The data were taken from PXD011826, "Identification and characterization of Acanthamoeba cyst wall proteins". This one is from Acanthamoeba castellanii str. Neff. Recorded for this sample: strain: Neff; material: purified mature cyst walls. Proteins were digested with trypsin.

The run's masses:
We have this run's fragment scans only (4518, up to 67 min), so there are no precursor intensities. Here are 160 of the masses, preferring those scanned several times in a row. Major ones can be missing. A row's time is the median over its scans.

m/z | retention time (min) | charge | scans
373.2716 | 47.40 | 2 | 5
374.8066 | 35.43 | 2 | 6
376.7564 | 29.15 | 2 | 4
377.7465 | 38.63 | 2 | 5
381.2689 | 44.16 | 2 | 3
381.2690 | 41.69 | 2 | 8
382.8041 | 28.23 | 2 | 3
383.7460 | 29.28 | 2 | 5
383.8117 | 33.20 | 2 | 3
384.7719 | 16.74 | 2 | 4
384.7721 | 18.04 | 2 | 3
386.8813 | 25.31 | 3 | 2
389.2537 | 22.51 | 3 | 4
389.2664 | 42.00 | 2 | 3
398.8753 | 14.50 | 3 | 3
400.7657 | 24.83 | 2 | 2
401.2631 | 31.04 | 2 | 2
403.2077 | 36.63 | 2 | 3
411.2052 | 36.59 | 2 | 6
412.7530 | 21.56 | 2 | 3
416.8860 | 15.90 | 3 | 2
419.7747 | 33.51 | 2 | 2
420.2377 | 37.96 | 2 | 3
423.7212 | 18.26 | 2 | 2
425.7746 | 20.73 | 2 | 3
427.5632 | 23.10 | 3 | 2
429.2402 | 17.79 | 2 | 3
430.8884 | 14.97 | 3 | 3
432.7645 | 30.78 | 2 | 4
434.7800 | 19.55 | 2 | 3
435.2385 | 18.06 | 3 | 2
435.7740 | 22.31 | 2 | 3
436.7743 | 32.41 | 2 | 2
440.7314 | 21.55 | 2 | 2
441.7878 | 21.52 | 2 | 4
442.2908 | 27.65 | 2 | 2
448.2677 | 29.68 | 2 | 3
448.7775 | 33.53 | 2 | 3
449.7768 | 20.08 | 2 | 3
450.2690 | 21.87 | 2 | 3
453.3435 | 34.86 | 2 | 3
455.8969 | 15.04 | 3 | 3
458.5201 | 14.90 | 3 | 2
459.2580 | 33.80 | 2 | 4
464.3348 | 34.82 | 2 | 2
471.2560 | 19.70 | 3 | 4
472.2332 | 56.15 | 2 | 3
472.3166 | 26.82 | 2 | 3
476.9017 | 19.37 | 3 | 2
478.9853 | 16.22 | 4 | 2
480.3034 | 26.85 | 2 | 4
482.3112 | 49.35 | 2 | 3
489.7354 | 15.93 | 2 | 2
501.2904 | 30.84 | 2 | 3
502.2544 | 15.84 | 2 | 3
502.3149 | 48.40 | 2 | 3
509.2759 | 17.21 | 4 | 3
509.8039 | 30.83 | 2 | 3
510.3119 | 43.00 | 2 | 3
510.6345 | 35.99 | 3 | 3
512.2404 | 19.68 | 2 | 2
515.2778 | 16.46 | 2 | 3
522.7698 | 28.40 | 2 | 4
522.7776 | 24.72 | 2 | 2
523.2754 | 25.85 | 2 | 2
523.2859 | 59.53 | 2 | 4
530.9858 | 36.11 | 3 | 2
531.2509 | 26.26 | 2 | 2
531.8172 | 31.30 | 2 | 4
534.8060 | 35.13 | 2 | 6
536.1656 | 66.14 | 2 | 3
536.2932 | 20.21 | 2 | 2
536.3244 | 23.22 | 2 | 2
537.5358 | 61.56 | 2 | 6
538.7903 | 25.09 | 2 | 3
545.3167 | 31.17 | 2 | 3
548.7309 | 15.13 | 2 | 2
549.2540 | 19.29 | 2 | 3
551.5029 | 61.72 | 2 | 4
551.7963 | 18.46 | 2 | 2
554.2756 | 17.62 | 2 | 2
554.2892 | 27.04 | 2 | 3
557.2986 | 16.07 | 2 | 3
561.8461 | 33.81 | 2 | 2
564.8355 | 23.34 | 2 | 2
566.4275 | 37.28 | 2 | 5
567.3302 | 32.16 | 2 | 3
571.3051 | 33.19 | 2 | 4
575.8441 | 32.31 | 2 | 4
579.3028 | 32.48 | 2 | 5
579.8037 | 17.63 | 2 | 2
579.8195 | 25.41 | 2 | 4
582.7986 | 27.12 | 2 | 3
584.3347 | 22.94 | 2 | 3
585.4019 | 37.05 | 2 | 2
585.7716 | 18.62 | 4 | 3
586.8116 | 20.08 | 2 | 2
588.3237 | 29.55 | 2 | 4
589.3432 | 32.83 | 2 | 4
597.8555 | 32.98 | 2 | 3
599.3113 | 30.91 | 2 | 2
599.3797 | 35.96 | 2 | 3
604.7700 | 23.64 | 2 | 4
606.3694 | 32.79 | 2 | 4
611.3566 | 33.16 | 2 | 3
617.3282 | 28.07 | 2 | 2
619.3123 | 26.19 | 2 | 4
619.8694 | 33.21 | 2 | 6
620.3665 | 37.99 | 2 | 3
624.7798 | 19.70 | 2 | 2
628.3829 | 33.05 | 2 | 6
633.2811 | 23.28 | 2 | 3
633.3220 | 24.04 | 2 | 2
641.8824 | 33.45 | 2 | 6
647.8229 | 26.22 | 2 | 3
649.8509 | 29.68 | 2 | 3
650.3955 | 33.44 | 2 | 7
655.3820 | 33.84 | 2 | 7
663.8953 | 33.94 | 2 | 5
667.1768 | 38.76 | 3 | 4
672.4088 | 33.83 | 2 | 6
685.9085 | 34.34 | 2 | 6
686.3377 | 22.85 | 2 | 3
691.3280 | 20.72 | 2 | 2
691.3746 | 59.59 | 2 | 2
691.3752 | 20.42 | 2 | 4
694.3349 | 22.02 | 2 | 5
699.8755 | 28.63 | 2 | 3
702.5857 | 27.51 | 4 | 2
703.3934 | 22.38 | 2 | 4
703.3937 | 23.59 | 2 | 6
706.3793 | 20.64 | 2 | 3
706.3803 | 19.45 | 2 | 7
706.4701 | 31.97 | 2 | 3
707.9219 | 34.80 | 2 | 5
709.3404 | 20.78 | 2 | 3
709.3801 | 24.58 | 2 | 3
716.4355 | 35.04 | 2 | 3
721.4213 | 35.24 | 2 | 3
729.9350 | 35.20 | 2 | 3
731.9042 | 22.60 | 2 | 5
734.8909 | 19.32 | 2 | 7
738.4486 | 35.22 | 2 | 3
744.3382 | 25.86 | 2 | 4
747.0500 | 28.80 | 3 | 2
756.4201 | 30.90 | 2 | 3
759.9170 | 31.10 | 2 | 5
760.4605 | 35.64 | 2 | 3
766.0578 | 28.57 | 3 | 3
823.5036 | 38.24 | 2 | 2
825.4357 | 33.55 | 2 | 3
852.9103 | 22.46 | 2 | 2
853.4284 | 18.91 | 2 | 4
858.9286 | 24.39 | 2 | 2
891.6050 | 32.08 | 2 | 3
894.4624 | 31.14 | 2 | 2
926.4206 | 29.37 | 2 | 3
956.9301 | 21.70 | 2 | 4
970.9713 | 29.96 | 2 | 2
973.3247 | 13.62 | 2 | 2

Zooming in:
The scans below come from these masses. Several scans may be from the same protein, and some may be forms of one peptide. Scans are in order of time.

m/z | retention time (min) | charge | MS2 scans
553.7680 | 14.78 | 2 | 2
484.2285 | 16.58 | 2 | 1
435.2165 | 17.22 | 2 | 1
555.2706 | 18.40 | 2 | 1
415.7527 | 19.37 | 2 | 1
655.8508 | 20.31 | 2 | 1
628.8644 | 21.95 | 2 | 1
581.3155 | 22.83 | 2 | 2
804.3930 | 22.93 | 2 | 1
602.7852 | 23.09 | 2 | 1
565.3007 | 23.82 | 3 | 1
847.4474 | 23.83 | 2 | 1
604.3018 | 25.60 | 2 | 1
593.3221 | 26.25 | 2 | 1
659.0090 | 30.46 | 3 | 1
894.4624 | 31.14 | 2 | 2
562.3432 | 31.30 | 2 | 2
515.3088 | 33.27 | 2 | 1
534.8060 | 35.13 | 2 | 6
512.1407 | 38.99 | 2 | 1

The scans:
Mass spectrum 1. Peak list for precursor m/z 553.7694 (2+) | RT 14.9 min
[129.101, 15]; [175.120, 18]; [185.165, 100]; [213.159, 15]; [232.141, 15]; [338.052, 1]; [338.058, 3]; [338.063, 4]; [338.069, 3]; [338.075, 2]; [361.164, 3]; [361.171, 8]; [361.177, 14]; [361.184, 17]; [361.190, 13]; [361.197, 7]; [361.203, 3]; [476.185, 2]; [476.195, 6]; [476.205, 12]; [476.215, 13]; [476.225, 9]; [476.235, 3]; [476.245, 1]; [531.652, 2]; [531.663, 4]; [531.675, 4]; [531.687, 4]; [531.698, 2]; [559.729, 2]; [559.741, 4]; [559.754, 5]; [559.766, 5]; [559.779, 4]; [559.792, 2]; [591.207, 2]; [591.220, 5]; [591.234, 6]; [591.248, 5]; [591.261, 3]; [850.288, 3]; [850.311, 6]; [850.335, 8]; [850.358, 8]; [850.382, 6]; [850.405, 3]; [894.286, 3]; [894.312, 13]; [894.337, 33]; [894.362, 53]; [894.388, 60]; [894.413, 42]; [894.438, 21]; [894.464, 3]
Annotated peaks: 175.120 [y1 +R], 232.141 [y2 +G], 361.184 [y3 +E], 476.205 [y4 +D], 591.234 [y5 +D], 894.388 [y8 +TTT], 213.159 [b2 +IV], 185.165 [a2]
Best hit: IVTTTDDEGR (85%)
Source protein: Eukaryotic translation initiation factor 5B (ACA1_322560, L8HB34)

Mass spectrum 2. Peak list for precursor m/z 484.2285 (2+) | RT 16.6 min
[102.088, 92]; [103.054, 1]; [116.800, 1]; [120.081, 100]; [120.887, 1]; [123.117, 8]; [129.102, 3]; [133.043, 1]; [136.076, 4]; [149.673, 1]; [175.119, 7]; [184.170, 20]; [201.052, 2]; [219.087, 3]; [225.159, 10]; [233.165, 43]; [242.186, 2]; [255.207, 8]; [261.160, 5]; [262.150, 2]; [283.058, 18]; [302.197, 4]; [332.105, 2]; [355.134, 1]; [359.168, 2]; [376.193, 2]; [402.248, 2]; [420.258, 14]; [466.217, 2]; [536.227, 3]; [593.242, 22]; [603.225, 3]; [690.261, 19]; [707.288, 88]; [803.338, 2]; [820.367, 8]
Annotated peaks: 175.119 [y1 +R], 262.150 [y2 +S], 376.193 [y3 +N], 536.227 [y4 +C[+57.0215]], 593.242 [y5 +G], 707.288 [y6 +N], 820.367 [y7 +L], 261.160 [b2 +FL], 359.168 [y3-NH3], 690.261 [y6-NH3], 803.338 [y7-NH3], 233.165 [a2], 120.081 [immonium F], 133.043 [immonium C(cam)]
Best hit: FLNGC[+57.0215]NSR (90%)
Source protein: Twinarginine translocation pathway protein, putative (ACA1_068450, L8HFQ2)

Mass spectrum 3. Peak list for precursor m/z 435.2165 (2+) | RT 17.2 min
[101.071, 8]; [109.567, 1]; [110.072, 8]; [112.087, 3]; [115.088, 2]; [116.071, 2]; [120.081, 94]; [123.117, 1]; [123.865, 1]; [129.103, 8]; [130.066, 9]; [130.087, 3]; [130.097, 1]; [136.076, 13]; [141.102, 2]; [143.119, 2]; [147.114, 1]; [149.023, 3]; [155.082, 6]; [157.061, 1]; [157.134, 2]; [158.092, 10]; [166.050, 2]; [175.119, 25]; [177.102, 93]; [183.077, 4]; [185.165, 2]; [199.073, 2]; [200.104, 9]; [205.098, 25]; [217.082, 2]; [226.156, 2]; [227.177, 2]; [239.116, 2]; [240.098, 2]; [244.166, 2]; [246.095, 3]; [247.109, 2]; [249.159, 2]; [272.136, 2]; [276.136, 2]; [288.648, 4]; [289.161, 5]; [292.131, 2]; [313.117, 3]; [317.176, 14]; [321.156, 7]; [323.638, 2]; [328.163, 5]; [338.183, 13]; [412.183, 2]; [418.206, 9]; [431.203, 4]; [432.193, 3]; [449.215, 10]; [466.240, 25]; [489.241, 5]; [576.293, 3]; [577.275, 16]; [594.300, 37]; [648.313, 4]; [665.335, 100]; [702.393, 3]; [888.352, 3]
Annotated peaks: 175.119 [y1 +R], 338.183 [y2 +Y], 466.240 [y3 +Q], 594.300 [y4 +Q], 665.335 [y5 +A], 205.098 [b2 +GF], 276.136 [b3 +A], 158.092 [y1-NH3], 321.156 [y2-NH3], 449.215 [y3-NH3], 576.293 [y4-H2O], 577.275 [y4-NH3], 648.313 [y5-NH3], 177.102 [a2], 200.104 [internal AQ], 292.131 [internal QY], 328.163 [internal AQQ], 101.071 [immonium Q], 112.087 [immonium R-NH3], 120.081 [immonium F], 136.076 [immonium Y]
Best hit: GFAQQYR (99%)
Source protein: C8 sterol isomerase (ACA1_374200, L8GHW5)

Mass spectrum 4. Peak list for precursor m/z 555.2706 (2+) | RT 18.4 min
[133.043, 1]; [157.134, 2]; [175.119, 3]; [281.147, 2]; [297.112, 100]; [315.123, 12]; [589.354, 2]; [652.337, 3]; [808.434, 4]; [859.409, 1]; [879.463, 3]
Annotated peaks: no assignments
Best hit: no confident match

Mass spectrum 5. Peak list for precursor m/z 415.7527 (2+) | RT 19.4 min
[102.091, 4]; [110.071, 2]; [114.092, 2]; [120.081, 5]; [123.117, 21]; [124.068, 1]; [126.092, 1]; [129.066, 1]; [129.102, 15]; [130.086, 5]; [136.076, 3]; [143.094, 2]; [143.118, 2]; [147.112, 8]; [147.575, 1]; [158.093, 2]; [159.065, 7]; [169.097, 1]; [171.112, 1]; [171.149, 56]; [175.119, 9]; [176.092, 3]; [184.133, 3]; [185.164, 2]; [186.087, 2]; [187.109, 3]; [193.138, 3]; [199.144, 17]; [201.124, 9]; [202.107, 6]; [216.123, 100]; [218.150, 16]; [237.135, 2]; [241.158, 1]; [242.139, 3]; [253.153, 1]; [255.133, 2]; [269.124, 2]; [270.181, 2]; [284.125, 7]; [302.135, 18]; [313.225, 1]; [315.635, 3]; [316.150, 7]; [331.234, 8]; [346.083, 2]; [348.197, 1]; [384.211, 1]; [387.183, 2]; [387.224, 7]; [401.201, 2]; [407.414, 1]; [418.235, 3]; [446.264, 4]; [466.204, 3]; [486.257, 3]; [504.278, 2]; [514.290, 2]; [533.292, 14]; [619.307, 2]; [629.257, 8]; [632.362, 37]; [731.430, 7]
Annotated peaks: 147.112 [y1 +K], 218.150 [y2 +A], 331.234 [y3 +I], 446.264 [y4 +D], 533.292 [y5 +S], 632.362 [y6 +V], 731.430 [y7 +V], 199.144 [b2 +VV], 129.102 [y1-H2O], 130.086 [y1-NH3], 201.124 [y2-NH3], 313.225 [y3-H2O], 171.149 [a2], 284.125 [internal VSD-H2O], 302.135 [internal VSD], 316.150 [internal SDI], 401.201 [internal VVSD]
Best hit: VVVSDIAK (99%)
Source protein: 5'nucleotidase (ACA1_226180, L8H8H8)

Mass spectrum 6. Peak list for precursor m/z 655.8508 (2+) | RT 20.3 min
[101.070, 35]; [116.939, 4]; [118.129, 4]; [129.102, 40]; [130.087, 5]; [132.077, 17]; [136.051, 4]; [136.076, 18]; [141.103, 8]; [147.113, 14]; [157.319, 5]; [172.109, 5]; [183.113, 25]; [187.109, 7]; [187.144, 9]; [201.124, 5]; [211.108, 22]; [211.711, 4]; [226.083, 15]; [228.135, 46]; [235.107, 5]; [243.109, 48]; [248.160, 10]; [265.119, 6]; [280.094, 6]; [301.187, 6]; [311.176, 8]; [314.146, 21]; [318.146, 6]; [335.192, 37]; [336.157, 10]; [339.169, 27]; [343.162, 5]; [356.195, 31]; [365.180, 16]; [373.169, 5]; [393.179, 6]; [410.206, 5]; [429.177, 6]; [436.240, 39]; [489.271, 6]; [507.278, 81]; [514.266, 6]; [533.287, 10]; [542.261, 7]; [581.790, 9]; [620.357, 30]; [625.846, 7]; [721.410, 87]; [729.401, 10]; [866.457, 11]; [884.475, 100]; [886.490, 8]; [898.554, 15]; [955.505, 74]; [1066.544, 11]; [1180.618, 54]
Annotated peaks: 147.113 [y1 +K], 248.160 [y2 +T], 335.192 [y3 +S], 436.240 [y4 +T], 507.278 [y5 +A], 620.357 [y6 +I], 721.410 [y7 +T], 884.475 [y8 +Y], 955.505 [y9 +A], 228.135 [b2 +IN], 356.195 [b3 +Q], 129.102 [y1-H2O], 130.087 [y1-NH3], 489.271 [y5-H2O], 866.457 [y8-H2O], 1066.544 [y10-NH3], 533.287 [y10-H2O(2+)], 211.108 [b2-NH3], 339.169 [b3-NH3], 410.206 [b4-NH3], 235.107 [internal AY], 243.109 [internal NQ], 265.119 [internal YT], 314.146 [internal NQA], 318.146 [internal AYT-H2O], 336.157 [internal AYT], 101.070 [immonium Q], 136.076 [immonium Y]
Best hit: INQAYTIATSTK (99%)
Source protein: Large ribosomal subunit protein eL6 (ACA1_369520, L8GY75)

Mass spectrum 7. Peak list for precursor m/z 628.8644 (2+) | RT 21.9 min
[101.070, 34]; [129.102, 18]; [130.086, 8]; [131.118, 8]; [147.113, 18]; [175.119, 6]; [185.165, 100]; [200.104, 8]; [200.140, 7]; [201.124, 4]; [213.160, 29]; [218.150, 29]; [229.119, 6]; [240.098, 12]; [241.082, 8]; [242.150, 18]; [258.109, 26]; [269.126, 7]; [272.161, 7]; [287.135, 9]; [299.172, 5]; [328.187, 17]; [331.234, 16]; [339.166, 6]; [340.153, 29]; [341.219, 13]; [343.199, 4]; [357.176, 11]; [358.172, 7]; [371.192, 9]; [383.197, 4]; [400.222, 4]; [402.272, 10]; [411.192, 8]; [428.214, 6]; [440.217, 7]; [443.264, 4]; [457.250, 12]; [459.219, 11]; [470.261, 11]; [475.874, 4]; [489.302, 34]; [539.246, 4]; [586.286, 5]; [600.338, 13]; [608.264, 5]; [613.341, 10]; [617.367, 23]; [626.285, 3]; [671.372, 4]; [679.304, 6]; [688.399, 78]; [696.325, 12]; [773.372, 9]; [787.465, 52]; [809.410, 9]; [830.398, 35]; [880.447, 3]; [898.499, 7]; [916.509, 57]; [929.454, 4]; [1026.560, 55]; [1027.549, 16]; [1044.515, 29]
Annotated peaks: 147.113 [y1 +K], 218.150 [y2 +A], 331.234 [y3 +I], 402.272 [y4 +A], 489.302 [y5 +S], 617.367 [y6 +Q], 688.399 [y7 +A], 787.465 [y8 +V], 916.509 [y9 +E], 213.160 [b2 +VL], 341.219 [b3 +Q], 470.261 [b4 +E], 129.102 [y1-H2O], 130.086 [y1-NH3], 200.140 [y2-H2O], 201.124 [y2-NH3], 600.338 [y6-NH3], 671.372 [y7-NH3], 898.499 [y9-H2O], 1026.560 [y10-H2O], 1027.549 [y10-NH3], 185.165 [a2], 200.104 [internal AQ], 229.119 [internal EV], 240.098 [internal QE-H2O], 242.150 [internal LQ], 258.109 [internal QE], 269.126 [internal AQS-H2O], 272.161 [internal SAI], 287.135 [internal AQS], 299.172 [internal VAQ], 339.166 [internal QEV-H2O], 343.199 [internal SAIA], 357.176 [internal QEV], 358.172 [internal AQSA], 371.192 [internal LQE], 400.222 [internal QSAI], 428.214 [internal QEVA], 101.070 [immonium Q]
Best hit: VLQEVAQSAIAK (99%)
Source protein: C8 sterol isomerase (ACA1_374200, L8GHW5)

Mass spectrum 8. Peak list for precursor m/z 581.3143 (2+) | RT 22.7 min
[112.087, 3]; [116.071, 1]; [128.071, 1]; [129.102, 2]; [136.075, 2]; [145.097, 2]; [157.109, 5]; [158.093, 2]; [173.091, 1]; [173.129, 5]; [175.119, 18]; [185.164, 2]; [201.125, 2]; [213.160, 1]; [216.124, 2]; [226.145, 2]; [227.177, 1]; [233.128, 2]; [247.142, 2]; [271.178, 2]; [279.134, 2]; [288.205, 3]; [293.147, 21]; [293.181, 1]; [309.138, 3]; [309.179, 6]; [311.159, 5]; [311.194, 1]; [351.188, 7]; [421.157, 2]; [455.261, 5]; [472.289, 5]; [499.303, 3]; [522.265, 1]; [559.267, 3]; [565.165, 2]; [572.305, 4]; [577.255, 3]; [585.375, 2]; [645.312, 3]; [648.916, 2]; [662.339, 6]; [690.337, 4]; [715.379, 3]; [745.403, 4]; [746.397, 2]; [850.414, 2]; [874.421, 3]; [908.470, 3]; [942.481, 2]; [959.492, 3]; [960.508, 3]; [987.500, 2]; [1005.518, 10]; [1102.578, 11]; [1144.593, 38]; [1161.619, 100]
Annotated peaks: 175.119 [y1 +R], 288.205 [y2 +L], 472.289 [y4 +PS], 585.375 [y5 +I], 745.403 [y6 +C[+57.0215]], 908.470 [y7 +Y], 1005.518 [y8 +P], 577.255 [b4], 690.337 [b5 +I], 874.421 [b7 +PS], 987.500 [b8 +L], 157.109 [y1-H2O], 158.093 [y1-NH3], 271.178 [y2-NH3], 455.261 [y4-NH3], 572.305 [parent-H2O(2+)], 1161.619 [parent], 421.157 [internal PYC[+57.0215]], 112.087 [immonium R-NH3], 136.075 [immonium Y]
Best hit: RPYC[+57.0215]IPSLR (99%)
Source protein: Twinarginine translocation pathway protein, putative (ACA1_068450, L8HFQ2)

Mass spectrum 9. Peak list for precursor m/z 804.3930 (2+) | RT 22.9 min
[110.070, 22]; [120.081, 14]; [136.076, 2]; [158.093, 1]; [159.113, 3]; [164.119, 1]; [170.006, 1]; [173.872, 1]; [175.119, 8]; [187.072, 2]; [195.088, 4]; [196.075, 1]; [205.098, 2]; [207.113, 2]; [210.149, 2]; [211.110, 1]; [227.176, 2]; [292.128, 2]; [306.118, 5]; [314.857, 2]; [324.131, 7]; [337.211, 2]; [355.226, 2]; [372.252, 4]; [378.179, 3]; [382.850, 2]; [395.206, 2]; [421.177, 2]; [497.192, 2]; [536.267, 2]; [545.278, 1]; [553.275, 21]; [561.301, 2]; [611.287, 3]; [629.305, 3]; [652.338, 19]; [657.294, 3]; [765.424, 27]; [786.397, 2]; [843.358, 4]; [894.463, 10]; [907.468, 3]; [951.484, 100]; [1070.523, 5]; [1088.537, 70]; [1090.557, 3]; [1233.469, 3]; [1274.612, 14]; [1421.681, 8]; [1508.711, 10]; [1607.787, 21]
Annotated peaks: 175.119 [y1 +R], 395.206 [y3 +GY], 553.275 [y5 +GT], 652.338 [y6 +V], 765.424 [y7 +I], 894.463 [y8 +E], 951.484 [y9 +G], 1088.537 [y10 +H], 1274.612 [y12 +GE], 1421.681 [y13 +F], 1508.711 [y14 +S], 657.294 [b6], 843.358 [b8 +GE], 158.093 [y1-NH3], 378.179 [y3-NH3], 1070.523 [y10-H2O], 536.267 [y10-NH3(2+)], 629.305 [y12-NH3(2+)], 159.113 [a2], 1607.787 [parent], 187.072 [internal GE], 195.088 [internal HG], 205.098 [internal FG], 292.128 [internal SFG], 306.118 [internal GEH-H2O], 324.131 [internal GEH], 110.070 [immonium H], 120.081 [immonium F], 136.076 [immonium Y]
Best hit: VSFGEHGEIVGTGYR (99%)
Source protein: Cell wall anchor domain containing protein (ACA1_090200, L8GUW8)

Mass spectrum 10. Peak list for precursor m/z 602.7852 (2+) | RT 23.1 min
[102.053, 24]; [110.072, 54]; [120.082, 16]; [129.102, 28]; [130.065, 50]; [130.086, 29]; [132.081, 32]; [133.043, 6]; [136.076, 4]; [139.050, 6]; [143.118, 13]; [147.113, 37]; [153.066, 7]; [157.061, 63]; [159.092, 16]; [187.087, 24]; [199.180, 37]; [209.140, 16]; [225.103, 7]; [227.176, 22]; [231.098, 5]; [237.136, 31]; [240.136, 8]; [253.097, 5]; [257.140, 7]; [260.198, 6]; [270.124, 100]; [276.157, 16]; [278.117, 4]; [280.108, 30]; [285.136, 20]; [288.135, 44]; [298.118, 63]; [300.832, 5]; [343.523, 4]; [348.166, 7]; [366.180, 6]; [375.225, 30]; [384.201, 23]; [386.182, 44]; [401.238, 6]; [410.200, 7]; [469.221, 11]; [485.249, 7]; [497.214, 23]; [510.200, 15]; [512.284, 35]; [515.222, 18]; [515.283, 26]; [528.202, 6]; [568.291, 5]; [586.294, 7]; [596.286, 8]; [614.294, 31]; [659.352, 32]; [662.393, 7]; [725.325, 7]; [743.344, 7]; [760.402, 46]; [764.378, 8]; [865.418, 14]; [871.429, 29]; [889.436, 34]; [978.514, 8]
Annotated peaks: 147.113 [y1 +K], 276.157 [y2 +E], 375.225 [y3 +V], 512.284 [y4 +H], 659.352 [y5 +F], 760.402 [y6 +T], 889.436 [y7 +E], 129.102 [y1-H2O], 130.086 [y1-NH3], 871.429 [y7-H2O], 298.118 [b2-H2O], 102.053 [a1], 288.135 [a2], 348.166 [internal HVE-H2O], 366.180 [internal HVE], 384.201 [internal FHV], 386.182 [internal TFH], 485.249 [internal TFHV], 515.222 [internal ETFH], 110.072 [immonium H], 120.082 [immonium F], 159.092 [immonium W]
Best hit: EWETFHVEK (99%)
Source protein: Peroxidase ppod1, putative (ACA1_285580, L8H6R4)

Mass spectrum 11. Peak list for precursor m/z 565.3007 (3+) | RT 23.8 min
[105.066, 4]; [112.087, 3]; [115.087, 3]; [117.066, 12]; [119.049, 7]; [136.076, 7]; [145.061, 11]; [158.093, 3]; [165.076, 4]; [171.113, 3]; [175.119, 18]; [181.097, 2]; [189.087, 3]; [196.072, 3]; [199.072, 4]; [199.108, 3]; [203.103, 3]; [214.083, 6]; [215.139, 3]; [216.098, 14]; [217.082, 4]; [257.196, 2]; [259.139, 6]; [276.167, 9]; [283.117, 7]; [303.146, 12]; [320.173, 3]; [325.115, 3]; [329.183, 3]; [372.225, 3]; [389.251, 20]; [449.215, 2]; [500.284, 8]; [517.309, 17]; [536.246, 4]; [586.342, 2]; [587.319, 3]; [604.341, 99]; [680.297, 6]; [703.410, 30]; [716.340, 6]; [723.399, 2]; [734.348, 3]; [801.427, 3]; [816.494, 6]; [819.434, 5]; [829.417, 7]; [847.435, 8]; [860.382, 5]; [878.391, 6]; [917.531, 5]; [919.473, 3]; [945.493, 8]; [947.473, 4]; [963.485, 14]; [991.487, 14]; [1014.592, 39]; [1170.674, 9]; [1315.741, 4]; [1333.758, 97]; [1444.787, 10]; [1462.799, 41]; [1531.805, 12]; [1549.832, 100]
Annotated peaks: 175.119 [y1 +R], 276.167 [y2 +T], 389.251 [y3 +I], 517.309 [y4 +Q], 604.341 [y5 +S], 703.410 [y6 +V], 816.494 [y7 +L], 1014.592 [y9 +PT], 1333.758 [y11 +YR], 1462.799 [y12 +E], 1549.832 [y13 +S], 145.061 [b2 +GS], 680.297 [b6], 991.487 [b9 +PTL], 158.093 [y1-NH3], 259.139 [y2-NH3], 372.225 [y3-NH3], 500.284 [y4-NH3], 587.319 [y5-NH3], 1315.741 [y11-H2O], 1444.787 [y12-H2O], 214.083 [b3-H2O], 860.382 [b8-H2O], 117.066 [a2], 963.485 [a9], 171.113 [internal PT-CO], 181.097 [internal PT-H2O], 189.087 [internal SE-CO], 199.072 [internal SE-H2O], 199.108 [internal PT], 215.139 [internal TL], 216.098 [internal SQ], 217.082 [internal SE], 320.173 [internal YR], 329.183 [internal SQI], 449.215 [internal EYR], 536.246 [internal SEYR], 112.087 [immonium R-NH3], 136.076 [immonium Y]
Best hit: GSSEYRPTLVSQITR (99%)
Source protein: Cell wall anchor domain containing protein (ACA1_090200, L8GUW8)

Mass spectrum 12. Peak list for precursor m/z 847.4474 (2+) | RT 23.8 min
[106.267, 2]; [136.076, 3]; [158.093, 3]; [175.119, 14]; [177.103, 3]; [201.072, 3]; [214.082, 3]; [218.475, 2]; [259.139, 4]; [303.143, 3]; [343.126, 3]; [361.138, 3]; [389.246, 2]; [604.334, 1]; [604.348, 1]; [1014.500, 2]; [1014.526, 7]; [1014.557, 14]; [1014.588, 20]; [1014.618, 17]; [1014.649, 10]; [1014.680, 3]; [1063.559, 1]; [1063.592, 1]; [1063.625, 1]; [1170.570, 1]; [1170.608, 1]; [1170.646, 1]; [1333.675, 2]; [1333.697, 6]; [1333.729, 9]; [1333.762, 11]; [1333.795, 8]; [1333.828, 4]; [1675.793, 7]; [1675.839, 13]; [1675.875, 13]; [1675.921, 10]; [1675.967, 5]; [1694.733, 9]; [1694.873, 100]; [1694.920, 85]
Same neutral mass as scan 11, in a different charge state and at about the same time. The peaks in common include that scan's y1, y3, y5, y9 and y11.
Annotated peaks: 175.119 [y1 +R], 389.246 [y3 +IT], 604.348 [y5 +SQ], 1014.588 [y9], 1333.762 [y11 +YR], 361.138 [b4], 158.093 [y1-NH3], 259.139 [y2-NH3], 214.082 [b3-H2O], 343.126 [b4-H2O], 136.076 [immonium Y]
Best hit: GSSEYRPTLVSQITR (90%)
Source protein: Cell wall anchor domain containing protein (ACA1_090200, L8GUW8)

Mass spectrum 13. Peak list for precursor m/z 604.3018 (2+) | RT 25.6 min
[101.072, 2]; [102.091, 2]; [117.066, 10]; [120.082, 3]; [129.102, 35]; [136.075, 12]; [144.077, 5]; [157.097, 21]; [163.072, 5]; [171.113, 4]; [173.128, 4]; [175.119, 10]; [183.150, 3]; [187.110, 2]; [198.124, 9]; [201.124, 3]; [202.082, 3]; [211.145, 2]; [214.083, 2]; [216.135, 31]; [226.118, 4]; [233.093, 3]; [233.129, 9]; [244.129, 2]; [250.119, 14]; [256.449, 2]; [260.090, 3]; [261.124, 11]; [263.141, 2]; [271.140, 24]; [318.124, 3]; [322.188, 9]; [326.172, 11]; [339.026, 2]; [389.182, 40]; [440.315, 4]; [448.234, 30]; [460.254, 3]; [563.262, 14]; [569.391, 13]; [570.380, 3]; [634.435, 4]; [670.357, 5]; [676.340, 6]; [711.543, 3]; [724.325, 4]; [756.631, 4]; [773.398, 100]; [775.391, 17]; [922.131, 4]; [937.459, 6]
Annotated peaks: 175.119 [y1 +R], 448.234 [y3 +IC[+57.0215]], 563.262 [y4 +D], 676.340 [y5 +I], 773.398 [y6 +P], 157.097 [b2 +GV], 271.140 [b3 +N], 318.124 [y2-NH3], 129.102 [a2], 183.150 [internal PI-CO], 211.145 [internal PI], 233.129 [internal YP-CO], 261.124 [internal YP], 326.172 [internal PID], 136.075 [immonium Y]
Best hit: GVNYPIDIC[+57.0215]R with an M+1 precursor (99%)
Source protein: Diacylglycerol kinase catalytic domain containing protein (ACA1_212350, L8GPC0)

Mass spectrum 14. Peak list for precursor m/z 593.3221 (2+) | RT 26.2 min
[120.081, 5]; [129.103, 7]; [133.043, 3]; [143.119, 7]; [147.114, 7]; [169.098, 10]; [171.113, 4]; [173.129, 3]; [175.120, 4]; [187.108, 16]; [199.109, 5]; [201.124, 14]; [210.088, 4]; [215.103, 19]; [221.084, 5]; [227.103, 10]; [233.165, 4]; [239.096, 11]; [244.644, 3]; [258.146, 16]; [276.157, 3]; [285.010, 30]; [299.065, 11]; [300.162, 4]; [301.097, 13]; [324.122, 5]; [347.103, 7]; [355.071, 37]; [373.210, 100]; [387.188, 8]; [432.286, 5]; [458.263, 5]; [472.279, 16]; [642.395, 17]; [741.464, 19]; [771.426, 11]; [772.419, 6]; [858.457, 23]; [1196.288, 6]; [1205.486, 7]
Annotated peaks: 147.114 [y1 +K], 276.157 [y2 +E], 373.210 [y3 +P], 472.279 [y4 +V], 771.426 [y7 +GLE], 858.457 [y8 +S], 215.103 [b2 +VD], 129.103 [y1-H2O], 258.146 [y2-H2O], 187.108 [a2], 143.119 [internal GL-CO], 171.113 [internal GL], 173.129 [internal IS-CO], 199.109 [internal PE-CO], 201.124 [internal IS], 227.103 [internal PE], 387.188 [internal SGLE]
Best hit: VDISGLEVPEK (99%)
Source protein: Large ribosomal subunit protein eL6 (ACA1_369520, L8GY75)

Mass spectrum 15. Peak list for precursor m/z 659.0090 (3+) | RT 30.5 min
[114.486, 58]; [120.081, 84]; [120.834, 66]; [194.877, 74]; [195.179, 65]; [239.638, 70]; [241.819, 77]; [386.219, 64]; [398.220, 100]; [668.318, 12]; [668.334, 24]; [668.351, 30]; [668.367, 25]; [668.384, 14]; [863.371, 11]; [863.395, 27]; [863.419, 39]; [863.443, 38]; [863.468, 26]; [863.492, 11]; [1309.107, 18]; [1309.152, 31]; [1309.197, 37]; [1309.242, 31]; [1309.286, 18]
Annotated peaks: 863.419 [y8], 398.220 [b3 +FIH], 668.351 [b7], 120.081 [immonium F]
Best hit: FIHAAAGFSPLDVM[+15.9949]LGGQK (55%)
Source protein: Cell wall anchor domain containing protein (ACA1_090200, L8GUW8), if the peptide is right

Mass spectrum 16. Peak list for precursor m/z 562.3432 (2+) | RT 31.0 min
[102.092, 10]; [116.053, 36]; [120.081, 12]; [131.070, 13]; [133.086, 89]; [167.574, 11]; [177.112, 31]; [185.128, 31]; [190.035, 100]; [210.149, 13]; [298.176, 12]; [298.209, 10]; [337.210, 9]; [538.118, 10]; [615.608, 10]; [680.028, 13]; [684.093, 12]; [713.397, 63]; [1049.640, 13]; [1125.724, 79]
Annotated peaks: 713.397 [y6], 185.128 [b2 +IA], 298.209 [b3 +L]
Best hit: IALLPLEQAR (60%)
Source protein: Carrier superfamily protein (ACA1_324040, L8HE29), if the peptide is right

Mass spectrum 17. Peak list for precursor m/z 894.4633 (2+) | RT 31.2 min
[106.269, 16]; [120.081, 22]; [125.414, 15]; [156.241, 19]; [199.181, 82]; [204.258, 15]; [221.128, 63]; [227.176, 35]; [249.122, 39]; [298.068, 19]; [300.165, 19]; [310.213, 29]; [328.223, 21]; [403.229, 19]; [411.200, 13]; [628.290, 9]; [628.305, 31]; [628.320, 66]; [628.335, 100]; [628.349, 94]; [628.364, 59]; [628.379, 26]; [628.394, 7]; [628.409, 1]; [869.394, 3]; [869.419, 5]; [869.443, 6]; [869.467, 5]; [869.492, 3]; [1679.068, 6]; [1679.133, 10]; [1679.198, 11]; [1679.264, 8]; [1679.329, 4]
Annotated peaks: 403.229 [y4], 628.335 [y7 +PGA], 227.176 [b2 +II], 328.223 [b3 +T], 310.213 [b3-H2O], 199.181 [a2], 411.200 [internal PGAGQ], 120.081 [immonium F]
Best hit: IITFIDDNLDPGAGQAK (90%)
Source protein: Cell wall anchor domain containing protein (ACA1_090200, L8GUW8)

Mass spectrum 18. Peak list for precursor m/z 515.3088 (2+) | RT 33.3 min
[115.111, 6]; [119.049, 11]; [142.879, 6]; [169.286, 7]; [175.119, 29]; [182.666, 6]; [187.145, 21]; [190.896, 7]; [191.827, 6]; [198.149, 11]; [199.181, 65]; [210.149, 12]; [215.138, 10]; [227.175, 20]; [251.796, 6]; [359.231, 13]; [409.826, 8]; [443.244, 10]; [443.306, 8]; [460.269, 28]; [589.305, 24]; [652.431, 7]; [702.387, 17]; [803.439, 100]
Annotated peaks: 175.119 [y1 +R], 460.269 [y3 +WV], 589.305 [y4 +E], 702.387 [y5 +L], 803.439 [y6 +T], 227.175 [b2 +LL], 443.244 [y3-NH3], 199.181 [a2], 187.145 [internal LT-CO], 215.138 [internal LT]
Best hit: LLTLEWVR (95%)
Source protein: 5'nucleotidase (ACA1_226180, L8H8H8)

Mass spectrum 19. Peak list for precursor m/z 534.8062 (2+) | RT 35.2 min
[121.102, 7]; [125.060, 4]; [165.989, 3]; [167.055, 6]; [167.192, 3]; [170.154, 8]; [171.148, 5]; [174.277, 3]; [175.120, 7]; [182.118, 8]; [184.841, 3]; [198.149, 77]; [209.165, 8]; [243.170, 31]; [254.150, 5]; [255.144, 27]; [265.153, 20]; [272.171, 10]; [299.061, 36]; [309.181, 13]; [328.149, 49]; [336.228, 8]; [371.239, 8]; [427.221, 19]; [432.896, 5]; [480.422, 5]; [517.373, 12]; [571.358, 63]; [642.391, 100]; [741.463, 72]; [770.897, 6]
Annotated peaks: 175.120 [y1 +R], 272.171 [y2 +P], 642.391 [y5 +EKL], 427.221 [b4], 255.144 [y2-NH3]
Best hit: DTPLEKLPR (30%)
Source protein: STEEP1 domain-containing protein (ACA1_087910, L8GX14), if the peptide is right

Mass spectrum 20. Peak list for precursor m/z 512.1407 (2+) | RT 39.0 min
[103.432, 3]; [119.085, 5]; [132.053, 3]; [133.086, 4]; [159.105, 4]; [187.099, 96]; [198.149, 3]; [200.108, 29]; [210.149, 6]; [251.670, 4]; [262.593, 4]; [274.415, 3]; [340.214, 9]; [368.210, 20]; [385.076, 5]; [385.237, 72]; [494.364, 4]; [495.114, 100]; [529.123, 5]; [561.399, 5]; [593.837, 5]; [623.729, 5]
Annotated peaks: no assignments
Best hit: none found

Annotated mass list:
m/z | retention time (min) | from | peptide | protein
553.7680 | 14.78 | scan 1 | IVTTTDDEGR | Eukaryotic translation initiation factor 5B (L8HB34)
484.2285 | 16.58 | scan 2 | FLNGC[+57.0215]NSR | Twinarginine translocation pathway protein, putative (L8HFQ2)
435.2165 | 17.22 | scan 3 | GFAQQYR | C8 sterol isomerase (L8GHW5)
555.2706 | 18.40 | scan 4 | no label | -
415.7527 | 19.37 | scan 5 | VVVSDIAK | 5'nucleotidase (L8H8H8)
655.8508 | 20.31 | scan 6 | INQAYTIATSTK | Large ribosomal subunit protein eL6 (L8GY75)
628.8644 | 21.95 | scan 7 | VLQEVAQSAIAK | C8 sterol isomerase (L8GHW5)
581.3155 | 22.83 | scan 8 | RPYC[+57.0215]IPSLR | Twinarginine translocation pathway protein, putative (L8HFQ2)
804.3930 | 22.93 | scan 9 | VSFGEHGEIVGTGYR | Cell wall anchor domain containing protein (L8GUW8)
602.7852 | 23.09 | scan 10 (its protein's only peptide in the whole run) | EWETFHVEK | Peroxidase ppod1, putative (L8H6R4) (rests on one peptide)
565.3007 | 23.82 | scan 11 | GSSEYRPTLVSQITR | Cell wall anchor domain containing protein (L8GUW8)
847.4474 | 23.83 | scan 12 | GSSEYRPTLVSQITR | Cell wall anchor domain containing protein (L8GUW8)
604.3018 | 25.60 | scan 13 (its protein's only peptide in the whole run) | GVNYPIDIC[+57.0215]R with an M+1 precursor | Diacylglycerol kinase catalytic domain containing protein (L8GPC0) (rests on one peptide)
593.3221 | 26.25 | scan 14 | VDISGLEVPEK | Large ribosomal subunit protein eL6 (L8GY75)
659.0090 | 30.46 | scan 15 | FIHAAAGFSPLDVM[+15.9949]LGGQK (uncertain) | Cell wall anchor domain containing protein (L8GUW8), if the peptide is right
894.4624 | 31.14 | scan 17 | IITFIDDNLDPGAGQAK | Cell wall anchor domain containing protein (L8GUW8)
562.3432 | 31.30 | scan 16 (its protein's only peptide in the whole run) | IALLPLEQAR (uncertain) | Carrier superfamily protein (L8HE29), if the peptide is right (rests on one peptide)
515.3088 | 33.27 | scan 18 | LLTLEWVR | 5'nucleotidase (L8H8H8)
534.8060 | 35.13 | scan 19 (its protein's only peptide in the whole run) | DTPLEKLPR (only a guess) | STEEP1 domain-containing protein (L8GX14), if the peptide is right (rests on one peptide)
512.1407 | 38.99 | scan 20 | no label | -

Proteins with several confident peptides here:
- Scans 2 and 8: 2 peptides of Twinarginine translocation pathway protein, putative (ACA1_068450, L8HFQ2). These scans cover residues 262-269 and 360-368 of its 588 residues.
- Scans 3 and 7: 2 peptides of C8 sterol isomerase (ACA1_374200, L8GHW5). These scans cover residues 35-46 and 124-130 of its 186 residues.
- Scans 5 and 18: 2 peptides of 5'nucleotidase (ACA1_226180, L8H8H8). These scans cover residues 291-298 and 413-420 of its 531 residues.
- Scans 6 and 14: 2 peptides of Large ribosomal subunit protein eL6 (ACA1_369520, L8GY75). These scans cover residues 145-167 of its 245 residues.
- Scans 9, 11, 12 and 17: 3 peptides of Cell wall anchor domain containing protein (ACA1_090200, L8GUW8). These scans cover residues 123-139, 165-179 and 219-233 of its 254 residues. Scan 15 may belong here too.